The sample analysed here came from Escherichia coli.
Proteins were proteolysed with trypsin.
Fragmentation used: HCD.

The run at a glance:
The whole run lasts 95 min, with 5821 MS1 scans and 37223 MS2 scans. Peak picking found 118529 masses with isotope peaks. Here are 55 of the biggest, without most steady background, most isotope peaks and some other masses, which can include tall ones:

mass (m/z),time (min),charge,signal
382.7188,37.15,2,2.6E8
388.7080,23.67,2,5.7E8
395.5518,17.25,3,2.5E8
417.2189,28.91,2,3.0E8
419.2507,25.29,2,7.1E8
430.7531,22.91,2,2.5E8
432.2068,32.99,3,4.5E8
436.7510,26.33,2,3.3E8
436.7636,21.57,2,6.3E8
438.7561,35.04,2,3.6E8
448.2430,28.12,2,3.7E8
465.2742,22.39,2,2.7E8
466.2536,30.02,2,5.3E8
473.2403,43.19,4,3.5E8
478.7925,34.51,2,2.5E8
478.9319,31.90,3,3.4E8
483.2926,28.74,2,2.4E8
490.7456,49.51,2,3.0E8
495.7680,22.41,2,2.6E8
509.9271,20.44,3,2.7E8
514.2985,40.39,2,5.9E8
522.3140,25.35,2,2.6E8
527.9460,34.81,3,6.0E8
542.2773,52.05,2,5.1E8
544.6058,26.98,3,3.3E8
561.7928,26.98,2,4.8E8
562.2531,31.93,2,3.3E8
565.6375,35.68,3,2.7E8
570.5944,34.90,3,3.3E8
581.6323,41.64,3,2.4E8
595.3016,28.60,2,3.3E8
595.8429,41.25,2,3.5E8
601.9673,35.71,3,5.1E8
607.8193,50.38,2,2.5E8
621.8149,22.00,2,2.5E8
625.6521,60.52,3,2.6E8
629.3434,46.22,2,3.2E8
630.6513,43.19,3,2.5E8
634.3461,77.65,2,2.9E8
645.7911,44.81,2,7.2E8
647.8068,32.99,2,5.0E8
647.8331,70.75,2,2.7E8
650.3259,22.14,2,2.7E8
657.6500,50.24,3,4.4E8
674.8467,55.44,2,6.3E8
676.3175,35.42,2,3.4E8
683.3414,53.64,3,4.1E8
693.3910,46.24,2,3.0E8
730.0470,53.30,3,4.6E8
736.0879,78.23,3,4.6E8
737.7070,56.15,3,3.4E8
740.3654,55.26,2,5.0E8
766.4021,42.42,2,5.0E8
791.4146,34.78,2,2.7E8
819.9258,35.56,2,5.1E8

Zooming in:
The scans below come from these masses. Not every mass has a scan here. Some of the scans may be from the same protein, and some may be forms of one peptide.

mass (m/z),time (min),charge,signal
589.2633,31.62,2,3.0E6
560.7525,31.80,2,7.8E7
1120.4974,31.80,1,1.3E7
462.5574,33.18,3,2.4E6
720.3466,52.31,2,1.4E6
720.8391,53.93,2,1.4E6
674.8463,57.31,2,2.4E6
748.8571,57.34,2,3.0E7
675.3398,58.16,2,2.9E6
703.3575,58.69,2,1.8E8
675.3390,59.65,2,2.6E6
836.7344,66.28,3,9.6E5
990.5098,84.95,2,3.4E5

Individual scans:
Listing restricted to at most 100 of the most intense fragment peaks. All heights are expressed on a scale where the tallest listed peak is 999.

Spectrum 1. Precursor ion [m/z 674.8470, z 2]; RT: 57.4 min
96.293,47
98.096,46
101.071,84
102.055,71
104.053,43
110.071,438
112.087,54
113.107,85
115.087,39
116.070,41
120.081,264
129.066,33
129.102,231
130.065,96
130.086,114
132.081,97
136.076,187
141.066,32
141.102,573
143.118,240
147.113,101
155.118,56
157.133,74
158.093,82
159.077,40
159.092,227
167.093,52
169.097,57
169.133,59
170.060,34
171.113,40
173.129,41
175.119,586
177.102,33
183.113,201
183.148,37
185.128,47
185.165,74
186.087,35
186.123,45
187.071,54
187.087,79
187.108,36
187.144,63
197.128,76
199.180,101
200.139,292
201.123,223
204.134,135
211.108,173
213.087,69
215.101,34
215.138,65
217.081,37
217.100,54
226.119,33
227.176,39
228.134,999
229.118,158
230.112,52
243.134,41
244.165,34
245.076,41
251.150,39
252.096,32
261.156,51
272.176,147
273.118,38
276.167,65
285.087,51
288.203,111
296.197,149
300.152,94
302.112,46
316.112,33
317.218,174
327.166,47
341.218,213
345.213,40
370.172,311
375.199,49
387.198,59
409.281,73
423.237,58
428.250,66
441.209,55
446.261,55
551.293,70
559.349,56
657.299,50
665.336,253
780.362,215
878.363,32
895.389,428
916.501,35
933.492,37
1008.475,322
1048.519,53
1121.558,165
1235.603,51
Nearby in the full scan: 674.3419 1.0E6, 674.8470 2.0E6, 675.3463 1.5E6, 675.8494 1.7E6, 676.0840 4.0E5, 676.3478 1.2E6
Peak assignments: 101.071 [Q immonium] | 112.087 [R-NH3 immonium] | 120.081 [F immonium] | 158.093 [y1-NH3] | 175.119 [y1] | 200.139 [a2] | 211.108 [b2-NH3] | 228.134 [b2] | 276.167 [y2] | 341.218 [b3] | 423.237 [y3] | 551.293 [y4] | 665.336 [y5] | 780.362 [y6] | 878.363 [y7-NH3] | 895.389 [y7] | 1008.475 [y8] | 1121.558 [y9] | 1235.603 [y10]
Likeliest peptide: INLLDDNQFTR (prob. 0.99)

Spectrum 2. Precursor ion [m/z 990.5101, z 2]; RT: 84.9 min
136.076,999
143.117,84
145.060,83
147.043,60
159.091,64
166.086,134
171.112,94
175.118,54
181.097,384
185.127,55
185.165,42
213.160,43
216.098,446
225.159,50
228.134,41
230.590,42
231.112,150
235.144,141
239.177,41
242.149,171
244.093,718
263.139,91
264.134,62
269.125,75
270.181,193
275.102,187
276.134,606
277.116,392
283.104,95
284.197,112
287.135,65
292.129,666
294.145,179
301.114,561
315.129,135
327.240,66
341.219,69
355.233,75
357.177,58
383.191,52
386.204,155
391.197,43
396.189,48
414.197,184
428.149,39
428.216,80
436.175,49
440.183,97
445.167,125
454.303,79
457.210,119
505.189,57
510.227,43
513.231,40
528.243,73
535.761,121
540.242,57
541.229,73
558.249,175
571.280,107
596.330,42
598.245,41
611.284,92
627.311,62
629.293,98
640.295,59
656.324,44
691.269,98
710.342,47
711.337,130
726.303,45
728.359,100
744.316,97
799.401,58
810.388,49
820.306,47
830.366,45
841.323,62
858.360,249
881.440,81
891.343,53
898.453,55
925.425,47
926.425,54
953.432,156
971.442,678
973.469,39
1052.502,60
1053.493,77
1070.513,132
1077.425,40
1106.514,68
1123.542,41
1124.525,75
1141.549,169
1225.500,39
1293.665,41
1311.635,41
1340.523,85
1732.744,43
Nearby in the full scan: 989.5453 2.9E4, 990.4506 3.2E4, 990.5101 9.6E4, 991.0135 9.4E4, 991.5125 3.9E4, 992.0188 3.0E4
Peak assignments: 136.076 [Y immonium] | 143.117 [int(GI-CO)] | 145.060 [a1] | 166.086 [y1] | 171.112 [int(GI)] | 185.127 [int(AL)] | 185.165 [int(IV-CO)] | 213.160 [int(IV)] | 216.098 [a2] | 228.134 [int(IN)] | 235.144 [int(VY-CO)] | 242.149 [int(AGI)] | 244.093 [b2] | 263.139 [int(VY)] | 264.134 [int(YQ-CO)] | 270.181 [int(GLV)] | 276.134 [y2-H2O] | 277.116 [y2-NH3] | 283.104 [b3-H2O] | 284.197 [int(IVA)] | 292.129 [int(YQ)] | 294.145 [y2] | 301.114 [b3] | 341.219 [int(VALG)] | 355.233 [int(ALGL)] | 386.204 [a4] | 391.197 [int(VYQ)] | 396.189 [b4-H2O] | 414.197 [b4] | 440.183 [y3-NH3] | 445.167 [int(NTDN)] | 457.210 [y3] | 510.227 [b5-H2O] | 528.243 [b5] | 611.284 [b6-H2O] | 629.293 [b6] | 726.303 [b7-H2O] | 744.316 [b7] | 830.366 [a8] | 841.323 [b8-NH3] | 858.360 [b8] | 953.432 [b9-H2O] | 971.442 [b9] | 1052.502 [b10-H2O] | 1053.493 [b10-NH3] | 1070.513 [b10] | 1123.542 [b11-H2O] | 1124.525 [b11-NH3] | 1141.549 [b11]
Likeliest peptide: (cam)-DAGINTDNIVALGLVYQF (prob. 0.35); alternatively D(cam)AGINTDNIVALGLVYQF (prob. 0.20); alternatively other (prob. 0.45)

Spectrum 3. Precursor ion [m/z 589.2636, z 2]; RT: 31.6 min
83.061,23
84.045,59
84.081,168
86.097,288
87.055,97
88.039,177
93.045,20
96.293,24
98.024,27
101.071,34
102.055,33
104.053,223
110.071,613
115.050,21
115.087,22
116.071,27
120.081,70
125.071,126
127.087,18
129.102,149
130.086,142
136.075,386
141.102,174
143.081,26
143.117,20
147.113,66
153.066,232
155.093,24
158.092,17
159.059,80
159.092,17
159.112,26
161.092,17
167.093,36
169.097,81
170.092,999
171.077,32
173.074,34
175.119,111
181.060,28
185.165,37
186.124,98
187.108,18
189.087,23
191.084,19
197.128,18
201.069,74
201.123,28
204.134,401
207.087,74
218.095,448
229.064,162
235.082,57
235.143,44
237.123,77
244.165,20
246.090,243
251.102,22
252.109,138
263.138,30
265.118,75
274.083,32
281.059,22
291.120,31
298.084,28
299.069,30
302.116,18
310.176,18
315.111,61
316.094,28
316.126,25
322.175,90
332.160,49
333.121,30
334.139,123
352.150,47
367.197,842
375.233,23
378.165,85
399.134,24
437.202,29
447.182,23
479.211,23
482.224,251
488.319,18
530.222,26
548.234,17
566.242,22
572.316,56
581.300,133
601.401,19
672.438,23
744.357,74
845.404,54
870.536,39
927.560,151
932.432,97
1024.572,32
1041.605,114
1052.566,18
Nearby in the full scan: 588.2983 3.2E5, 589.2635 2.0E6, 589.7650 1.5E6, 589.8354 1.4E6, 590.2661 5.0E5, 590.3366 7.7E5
Peak assignments: 87.055 [a1] | 88.039 [D immonium] | 104.053 [M immonium] | 136.075 [Y immonium] | 186.124 [y1-H2O] | 187.108 [y1-NH3] | 204.134 [y1] | 218.095 [a2] | 229.064 [b2-NH3] | 246.090 [b2] | 315.111 [b3-H2O] | 316.094 [b3-NH3] | 333.121 [b3] | 334.139 [int(STY-H2O)] | 352.150 [int(STY)] | 367.197 [y2] | 378.165 [int(YVD)] | 479.211 [int(TYVD)] | 482.224 [y3] | 581.300 [y4] | 744.357 [y5] | 845.404 [y6] | 932.432 [y7]
Likeliest peptide: NMSTYVDYK(cam) (prob. 0.60); alternatively NMSTYVD(cam)YK (prob. 0.10); alternatively other (prob. 0.30)

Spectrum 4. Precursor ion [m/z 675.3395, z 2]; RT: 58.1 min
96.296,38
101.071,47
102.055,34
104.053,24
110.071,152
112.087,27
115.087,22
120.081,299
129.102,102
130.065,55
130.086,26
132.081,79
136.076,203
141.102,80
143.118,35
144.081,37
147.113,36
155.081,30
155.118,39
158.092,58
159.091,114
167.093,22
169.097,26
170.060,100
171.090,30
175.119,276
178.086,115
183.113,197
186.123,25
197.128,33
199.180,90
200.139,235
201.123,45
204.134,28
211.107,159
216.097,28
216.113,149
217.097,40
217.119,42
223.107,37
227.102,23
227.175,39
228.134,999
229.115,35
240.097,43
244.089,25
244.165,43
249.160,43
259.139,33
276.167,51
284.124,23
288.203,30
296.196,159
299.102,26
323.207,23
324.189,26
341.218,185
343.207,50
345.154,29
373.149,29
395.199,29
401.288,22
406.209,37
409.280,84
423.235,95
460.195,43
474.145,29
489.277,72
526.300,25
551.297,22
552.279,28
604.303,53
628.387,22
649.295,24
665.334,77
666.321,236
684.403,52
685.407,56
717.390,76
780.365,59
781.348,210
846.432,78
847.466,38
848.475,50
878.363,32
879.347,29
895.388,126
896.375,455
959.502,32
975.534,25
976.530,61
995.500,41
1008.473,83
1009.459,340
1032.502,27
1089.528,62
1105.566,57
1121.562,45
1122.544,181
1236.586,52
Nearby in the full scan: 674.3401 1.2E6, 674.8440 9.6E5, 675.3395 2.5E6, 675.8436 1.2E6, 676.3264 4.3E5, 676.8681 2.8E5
Against scan 1, this peptide measures about 0.99 Da heavier. Recurring here: that scan's b2, b3, y1, y2, y3 and y4. Moved by the same mass: scan 1's y5 to 666.321, y6 to 781.348, y7 to 896.375, y8 to 1009.459, y9 to 1122.544.
Peak assignments: 101.071 [Q immonium] | 112.087 [R-NH3 immonium] | 120.081 [F immonium] | 158.092 [y1-NH3] | 175.119 [y1] | 199.180 [int(LL-CO)] | 200.139 [a2] | 211.107 [b2-NH3] | 227.175 [int(LL)] | 228.134 [b2] | 259.139 [y2-NH3] | 276.167 [y2] | 323.207 [b3-H2O] | 324.189 [b3-NH3] | 341.218 [b3] | 406.209 [y3-NH3] | 423.235 [y3] | 474.145 [int(DDN(deam)Q)] | 551.297 [y4] | 649.295 [y5-NH3] | 666.321 [y5] | 781.348 [y6] | 878.363 [y7-H2O] | 879.347 [y7-NH3] | 896.375 [y7] | 1009.459 [y8] | 1122.544 [y9] | 1236.586 [y10]
Likeliest peptide: INLLDDN(deam)QFTR (prob. 0.65); alternatively INLLDDNQ(deam)FTR (prob. 0.35)

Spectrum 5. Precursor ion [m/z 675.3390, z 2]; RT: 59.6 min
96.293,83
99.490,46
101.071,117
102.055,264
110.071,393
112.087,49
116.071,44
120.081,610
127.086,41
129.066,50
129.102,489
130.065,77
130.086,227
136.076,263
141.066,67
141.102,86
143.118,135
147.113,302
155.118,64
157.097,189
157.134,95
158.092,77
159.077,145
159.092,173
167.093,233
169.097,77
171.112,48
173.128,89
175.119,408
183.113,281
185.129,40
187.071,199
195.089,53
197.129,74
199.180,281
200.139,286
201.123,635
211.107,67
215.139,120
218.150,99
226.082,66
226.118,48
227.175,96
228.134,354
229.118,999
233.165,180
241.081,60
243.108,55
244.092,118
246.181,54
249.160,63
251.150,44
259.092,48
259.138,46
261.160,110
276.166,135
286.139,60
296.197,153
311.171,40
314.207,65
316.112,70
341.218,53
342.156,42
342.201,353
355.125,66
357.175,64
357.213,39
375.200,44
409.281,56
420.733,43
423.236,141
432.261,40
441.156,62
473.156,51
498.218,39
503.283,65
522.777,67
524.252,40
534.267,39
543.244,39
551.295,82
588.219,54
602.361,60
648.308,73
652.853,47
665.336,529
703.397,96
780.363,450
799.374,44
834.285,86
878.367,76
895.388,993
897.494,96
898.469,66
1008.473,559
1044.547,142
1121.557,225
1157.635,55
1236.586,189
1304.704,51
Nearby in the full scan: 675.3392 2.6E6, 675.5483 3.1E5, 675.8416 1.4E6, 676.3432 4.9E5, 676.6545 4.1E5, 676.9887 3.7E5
Compared with scan 1, the neutral mass is about 0.98 Da heavier. Recurring here: scan 1's y2, y3, y4, y5, y6, y7, y8 and y9. Moved by the same mass: scan 1's b2 to 229.118, b3 to 342.201, y10 to 1236.586.
Peak assignments: 101.071 [Q immonium] | 112.087 [R-NH3 immonium] | 120.081 [F immonium] | 158.092 [y1-NH3] | 175.119 [y1] | 199.180 [int(LL-CO)] | 201.123 [a2] | 211.107 [b2-H2O] | 227.175 [int(LL)] | 229.118 [b2] | 243.108 [int(NQ)] | 259.138 [y2-NH3] | 276.166 [y2] | 314.207 [a3] | 342.201 [b3] | 423.236 [y3] | 534.267 [y4-NH3] | 551.295 [y4] | 648.308 [y5-NH3] | 665.336 [y5] | 780.363 [y6] | 878.367 [y7-NH3] | 895.388 [y7] | 1008.473 [y8] | 1121.557 [y9] | 1236.586 [y10]
Likeliest peptide: IN(deam)LLDDNQFTR (prob. 0.99)

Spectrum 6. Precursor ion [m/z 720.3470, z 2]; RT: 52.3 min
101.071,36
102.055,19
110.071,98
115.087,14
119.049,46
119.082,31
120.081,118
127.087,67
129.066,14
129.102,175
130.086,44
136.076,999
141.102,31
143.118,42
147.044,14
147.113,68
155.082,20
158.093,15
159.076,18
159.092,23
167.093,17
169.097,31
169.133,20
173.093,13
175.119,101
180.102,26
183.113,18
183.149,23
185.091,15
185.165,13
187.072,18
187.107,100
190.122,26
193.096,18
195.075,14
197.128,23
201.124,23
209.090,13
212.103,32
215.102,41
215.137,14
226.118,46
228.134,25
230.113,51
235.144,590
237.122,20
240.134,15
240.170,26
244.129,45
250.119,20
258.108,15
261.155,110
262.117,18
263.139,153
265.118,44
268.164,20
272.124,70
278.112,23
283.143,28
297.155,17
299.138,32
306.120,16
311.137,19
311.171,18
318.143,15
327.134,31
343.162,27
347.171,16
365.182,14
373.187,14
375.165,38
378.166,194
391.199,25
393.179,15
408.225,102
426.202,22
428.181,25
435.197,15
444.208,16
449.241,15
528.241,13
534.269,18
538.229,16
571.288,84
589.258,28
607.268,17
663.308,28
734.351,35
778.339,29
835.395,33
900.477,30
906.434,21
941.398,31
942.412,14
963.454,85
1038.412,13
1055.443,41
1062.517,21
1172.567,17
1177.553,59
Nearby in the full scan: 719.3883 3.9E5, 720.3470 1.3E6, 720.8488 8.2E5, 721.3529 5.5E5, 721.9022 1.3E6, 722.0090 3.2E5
Peak assignments: 101.071 [int(GA-CO)] | 120.081 [F immonium] | 129.066 [int(GA)] | 129.102 [y1-H2O] | 130.086 [y1-NH3] | 136.076 [Y immonium] | 147.113 [y1] | 155.082 [int(AT-H2O)] | 173.093 [int(AT)] | 187.107 [int(VD-CO)] | 212.103 [int(GAT-H2O)] | 215.102 [int(VD)] | 228.134 [int(VGA)] | 230.113 [int(GAT)] | 235.144 [a2] | 237.122 [int(TY-CO)] | 244.129 [y2-NH3] | 261.155 [y2] | 262.117 [int(FN)] | 263.139 [b2] | 265.118 [int(TY)] | 272.124 [int(DVG)] | 283.143 [int(YF-CO)] | 299.138 [int(YY-CO)] | 311.137 [int(YF)] | 327.134 [int(YY)] | 343.162 [int(DVGA)] | 378.166 [b3] | 391.199 [y3-NH3] | 393.179 [int(GATY)] | 408.225 [y3] | 428.181 [int(TYY)] | 571.288 [y4] | 734.351 [y5] | 835.395 [y6] | 906.434 [y7] | 963.454 [y8] | 1062.517 [y9] | 1177.553 [y10]
Likeliest peptide: YVDVGATYYFNK (prob. 0.99)

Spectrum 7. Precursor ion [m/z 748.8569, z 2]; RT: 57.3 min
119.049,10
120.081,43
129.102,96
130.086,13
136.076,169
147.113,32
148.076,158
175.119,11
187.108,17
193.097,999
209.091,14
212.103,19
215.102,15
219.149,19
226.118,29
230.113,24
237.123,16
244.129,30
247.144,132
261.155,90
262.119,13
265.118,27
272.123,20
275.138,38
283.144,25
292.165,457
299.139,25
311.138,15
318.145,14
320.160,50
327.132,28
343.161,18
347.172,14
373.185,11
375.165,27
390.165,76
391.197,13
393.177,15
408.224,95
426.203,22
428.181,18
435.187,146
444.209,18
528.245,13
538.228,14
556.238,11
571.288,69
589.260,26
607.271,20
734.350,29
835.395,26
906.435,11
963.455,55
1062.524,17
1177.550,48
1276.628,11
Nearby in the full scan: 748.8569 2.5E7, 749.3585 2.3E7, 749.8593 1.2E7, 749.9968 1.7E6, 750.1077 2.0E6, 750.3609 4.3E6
Against scan 6, this peptide measures about 57.02 Da heavier. Shared peaks include that scan's y3, y4, y5, y6, y7, y8, y9 and y10. Moved by the same mass: that scan's b2 to 320.160, b3 to 435.187.
Peak assignments: 120.081 [F immonium] | 129.102 [y1-H2O] | 130.086 [y1-NH3] | 136.076 [Y immonium] | 147.113 [y1] | 187.108 [int(VD-CO)] | 193.097 [a1] | 212.103 [int(GAT-H2O)] | 215.102 [int(VD)] | 230.113 [int(GAT)] | 237.123 [int(TY-CO)] | 244.129 [y2-NH3] | 261.155 [y2] | 262.119 [int(FN)] | 265.118 [int(TY)] | 272.123 [int(DVG)] | 283.144 [int(YF-CO)] | 292.165 [a2] | 299.139 [int(YY-CO)] | 311.138 [int(YF)] | 320.160 [b2] | 327.132 [int(YY)] | 343.161 [int(DVGA)] | 391.197 [y3-NH3] | 393.177 [int(GATY)] | 408.224 [y3] | 428.181 [int(TYY)] | 435.187 [b3] | 571.288 [y4] | 734.350 [y5] | 835.395 [y6] | 906.435 [y7] | 963.455 [y8] | 1062.524 [y9] | 1177.550 [y10] | 1276.628 [y11]
Likeliest peptide: (cam)-YVDVGATYYFNK (prob. 0.90)

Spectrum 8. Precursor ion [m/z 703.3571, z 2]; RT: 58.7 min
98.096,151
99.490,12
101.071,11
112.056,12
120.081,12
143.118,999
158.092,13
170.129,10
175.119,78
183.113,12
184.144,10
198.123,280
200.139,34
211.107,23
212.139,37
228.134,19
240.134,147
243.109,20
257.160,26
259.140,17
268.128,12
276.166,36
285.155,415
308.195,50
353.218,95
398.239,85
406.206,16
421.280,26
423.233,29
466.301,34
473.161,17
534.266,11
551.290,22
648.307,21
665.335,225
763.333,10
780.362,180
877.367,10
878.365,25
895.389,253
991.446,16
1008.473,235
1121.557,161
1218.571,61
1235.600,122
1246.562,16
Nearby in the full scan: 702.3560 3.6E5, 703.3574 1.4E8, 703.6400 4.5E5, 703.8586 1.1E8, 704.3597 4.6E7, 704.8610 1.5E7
Against scan 1, the neutral mass is about 57.02 Da heavier. The peaks in common include scan 1's y3, y4, y5, y6, y7, y8, y9 and y10. Shifted by that mass: that scan's b2 to 285.155, b3 to 398.239.
Peak assignments: 101.071 [Q immonium] | 120.081 [F immonium] | 143.118 [a1] | 158.092 [y1-NH3] | 175.119 [y1] | 200.139 [int(NL-CO)] | 228.134 [int(NL)] | 243.109 [int(NQ)] | 257.160 [a2] | 259.140 [y2-NH3] | 268.128 [b2-NH3] | 276.166 [y2] | 285.155 [b2] | 398.239 [b3] | 406.206 [y3-NH3] | 423.233 [y3] | 473.161 [int(DDNQ)] | 534.266 [y4-NH3] | 551.290 [y4] | 648.307 [y5-NH3] | 665.335 [y5] | 763.333 [y6-NH3] | 780.362 [y6] | 878.365 [y7-NH3] | 895.389 [y7] | 991.446 [y8-NH3] | 1008.473 [y8] | 1121.557 [y9] | 1218.571 [y10-NH3] | 1235.600 [y10]
Likeliest peptide: (cam)-INLLDDNQFTR (prob. 0.85); alternatively other (prob. 0.15)

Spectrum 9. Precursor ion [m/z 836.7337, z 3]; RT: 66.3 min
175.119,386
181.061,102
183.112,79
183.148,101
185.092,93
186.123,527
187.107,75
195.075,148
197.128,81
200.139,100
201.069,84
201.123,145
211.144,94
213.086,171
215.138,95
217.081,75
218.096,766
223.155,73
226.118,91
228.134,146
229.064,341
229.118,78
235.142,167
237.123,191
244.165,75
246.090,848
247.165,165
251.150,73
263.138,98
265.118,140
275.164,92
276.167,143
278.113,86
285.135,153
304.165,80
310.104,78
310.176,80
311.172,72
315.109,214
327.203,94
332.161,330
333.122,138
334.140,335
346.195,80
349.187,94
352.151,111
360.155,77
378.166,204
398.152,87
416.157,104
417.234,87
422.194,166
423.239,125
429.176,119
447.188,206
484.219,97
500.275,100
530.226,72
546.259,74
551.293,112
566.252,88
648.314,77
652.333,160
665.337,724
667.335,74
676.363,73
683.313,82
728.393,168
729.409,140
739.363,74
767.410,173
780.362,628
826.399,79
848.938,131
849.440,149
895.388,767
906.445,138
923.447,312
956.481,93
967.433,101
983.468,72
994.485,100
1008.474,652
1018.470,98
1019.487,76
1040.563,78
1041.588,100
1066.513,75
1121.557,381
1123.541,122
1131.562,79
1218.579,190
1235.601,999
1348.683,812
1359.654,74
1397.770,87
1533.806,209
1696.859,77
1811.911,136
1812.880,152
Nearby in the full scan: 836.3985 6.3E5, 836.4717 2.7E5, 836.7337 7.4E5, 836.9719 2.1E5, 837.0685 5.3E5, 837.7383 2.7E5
Peak assignments: 175.119 [y1] | 200.139 [int(IN-CO)] | 201.123 [int(LD-CO)] | 218.096 [a2] | 228.134 [int(IN)] | 229.064 [b2-NH3] | 229.118 [int(LD)] | 235.142 [int(YV-CO)] | 237.123 [int(TY-CO)] | 246.090 [b2] | 263.138 [int(YV)] | 265.118 [int(TY)] | 276.167 [y2] | 315.109 [b3-H2O] | 333.122 [b3] | 334.140 [int(STY-H2O)] | 352.151 [int(STY)] | 378.166 [int(YVD)] | 416.157 [b4-H2O] | 423.239 [y3] | 551.293 [y4] | 648.314 [y5-NH3] | 665.337 [y5] | 780.362 [y6] | 895.388 [y7] | 956.481 [y15(2+)] | 1008.474 [y8] | 1121.557 [y9] | 1123.541 [y18-NH3(2+)] | 1218.579 [y10-NH3] | 1235.601 [y10] | 1348.683 [y11] | 1812.880 [y14]
Likeliest peptide: NMSTYVDYK(cm)INLLDDNQFTR (prob. 0.40); alternatively other (prob. 0.60)

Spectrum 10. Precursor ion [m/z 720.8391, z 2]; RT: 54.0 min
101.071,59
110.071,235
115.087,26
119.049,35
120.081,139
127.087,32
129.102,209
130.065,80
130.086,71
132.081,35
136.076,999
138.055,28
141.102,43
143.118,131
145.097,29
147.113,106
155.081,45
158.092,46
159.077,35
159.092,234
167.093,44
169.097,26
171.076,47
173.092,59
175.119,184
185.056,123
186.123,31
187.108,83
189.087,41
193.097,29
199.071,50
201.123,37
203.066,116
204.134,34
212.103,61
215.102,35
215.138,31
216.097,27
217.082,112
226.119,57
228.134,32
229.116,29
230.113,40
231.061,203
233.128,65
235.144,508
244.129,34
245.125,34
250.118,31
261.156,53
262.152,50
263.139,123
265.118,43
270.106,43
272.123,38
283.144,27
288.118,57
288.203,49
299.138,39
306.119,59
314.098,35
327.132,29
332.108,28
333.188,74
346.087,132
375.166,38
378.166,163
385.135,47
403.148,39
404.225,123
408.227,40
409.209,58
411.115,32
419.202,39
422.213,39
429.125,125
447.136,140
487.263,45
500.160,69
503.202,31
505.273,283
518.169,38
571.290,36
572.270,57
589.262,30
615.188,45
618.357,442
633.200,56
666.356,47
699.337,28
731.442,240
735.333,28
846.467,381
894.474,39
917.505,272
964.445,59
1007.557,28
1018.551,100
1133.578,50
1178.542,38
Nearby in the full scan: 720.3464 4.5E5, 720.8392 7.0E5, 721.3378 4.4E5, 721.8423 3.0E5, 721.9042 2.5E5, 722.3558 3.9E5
Compared with scan 6, the neutral mass is about 0.98 Da heavier. The peaks in common include scan 6's b2, b3 and y1. Moved by the same mass: scan 6's y3 to 409.209, y4 to 572.270, y5 to 735.333, y8 to 964.445, y10 to 1178.542.
Peak assignments: 120.081 [F immonium] | 129.102 [y1-H2O] | 130.086 [y1-NH3] | 136.076 [Y immonium] | 147.113 [y1] | 212.103 [int(GAT-H2O)] | 228.134 [int(VGA)] | 230.113 [int(GAT)] | 235.144 [a2] | 244.129 [y2-H2O] | 245.125 [b2-H2O] | 263.139 [b2] | 272.123 [int(DVG)] | 378.166 [b3] | 409.209 [y3] | 572.270 [y4] | 735.333 [y5] | 964.445 [y8] | 1178.542 [y10]
Likeliest peptide: YVDVGATYYFN(deam)K (prob. 0.50); alternatively other (prob. 0.50)

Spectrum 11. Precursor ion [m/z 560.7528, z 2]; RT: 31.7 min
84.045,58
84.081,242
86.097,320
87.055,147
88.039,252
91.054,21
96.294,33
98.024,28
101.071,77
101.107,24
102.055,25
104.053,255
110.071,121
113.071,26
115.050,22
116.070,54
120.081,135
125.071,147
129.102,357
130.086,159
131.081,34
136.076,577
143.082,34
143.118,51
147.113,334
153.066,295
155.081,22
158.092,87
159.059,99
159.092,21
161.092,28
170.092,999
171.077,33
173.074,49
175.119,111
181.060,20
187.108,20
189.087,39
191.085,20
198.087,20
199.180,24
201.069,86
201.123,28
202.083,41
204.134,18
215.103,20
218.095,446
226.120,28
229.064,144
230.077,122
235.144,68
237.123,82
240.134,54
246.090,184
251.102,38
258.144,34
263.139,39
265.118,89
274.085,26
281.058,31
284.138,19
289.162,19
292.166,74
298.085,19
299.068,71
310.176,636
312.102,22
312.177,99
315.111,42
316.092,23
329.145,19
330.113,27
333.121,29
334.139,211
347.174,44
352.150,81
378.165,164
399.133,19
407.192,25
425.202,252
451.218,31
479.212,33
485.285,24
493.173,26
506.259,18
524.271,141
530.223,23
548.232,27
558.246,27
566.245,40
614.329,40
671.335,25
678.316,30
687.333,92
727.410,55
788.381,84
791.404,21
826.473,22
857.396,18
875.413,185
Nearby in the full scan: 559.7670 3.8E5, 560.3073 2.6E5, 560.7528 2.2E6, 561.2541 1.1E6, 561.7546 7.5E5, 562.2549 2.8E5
Peak assignments: 84.081 [K-NH3 immonium] | 87.055 [a1] | 88.039 [D immonium] | 101.107 [K immonium] | 104.053 [M immonium] | 129.102 [y1-H2O] | 130.086 [y1-NH3] | 136.076 [Y immonium] | 147.113 [y1] | 218.095 [a2] | 229.064 [b2-NH3] | 246.090 [b2] | 292.166 [y2-H2O] | 310.176 [y2] | 315.111 [b3-H2O] | 316.092 [b3-NH3] | 333.121 [b3] | 334.139 [int(STY-H2O)] | 352.150 [int(STY)] | 378.165 [int(YVD)] | 407.192 [y3-H2O] | 425.202 [y3] | 451.218 [int(STYV)] | 479.212 [int(TYVD)] | 506.259 [y4-H2O] | 524.271 [y4] | 687.333 [y5] | 788.381 [y6] | 857.396 [y7-H2O] | 875.413 [y7]
Likeliest peptide: NMSTYVDYK (prob. 0.99)

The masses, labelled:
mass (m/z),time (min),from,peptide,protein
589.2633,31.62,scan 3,NMSTYVDYK(cam) (uncertain),"ompC (or a close relative), if the peptide is right"
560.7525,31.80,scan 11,NMSTYVDYK,ompC (or a close relative)
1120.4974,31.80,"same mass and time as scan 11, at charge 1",NMSTYVDYK,ompC (or a close relative)
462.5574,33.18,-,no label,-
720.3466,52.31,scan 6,YVDVGATYYFNK,ompC (or a close relative)
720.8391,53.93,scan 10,YVDVGATYYFN(deam)K (uncertain),"ompC (or a close relative), if the peptide is right"
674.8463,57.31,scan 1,INLLDDNQFTR,ompC
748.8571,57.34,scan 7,(cam)-YVDVGATYYFNK,ompC (or a close relative)
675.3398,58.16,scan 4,INLLDDN(deam)QFTR (site uncertain),ompC
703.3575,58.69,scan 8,(cam)-INLLDDNQFTR,ompC
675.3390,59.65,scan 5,IN(deam)LLDDNQFTR,ompC
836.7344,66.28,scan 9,NMSTYVDYK(cm)INLLDDNQFTR (only a guess),"ompC, if the peptide is right"
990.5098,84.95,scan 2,(cam)-DAGINTDNIVALGLVYQF (only a guess),"ompC, if the peptide is right"

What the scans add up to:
- Scans 1, 4, 5, 6, 7, 8 and 11: 3 peptides of Outer membrane porin C (ompC, Q8XE41). These scans cover residues 318-349 of its 367 residues. 2 of the peptides could also come from a close relative. Scans 2, 3, 9 and 10 may belong here too.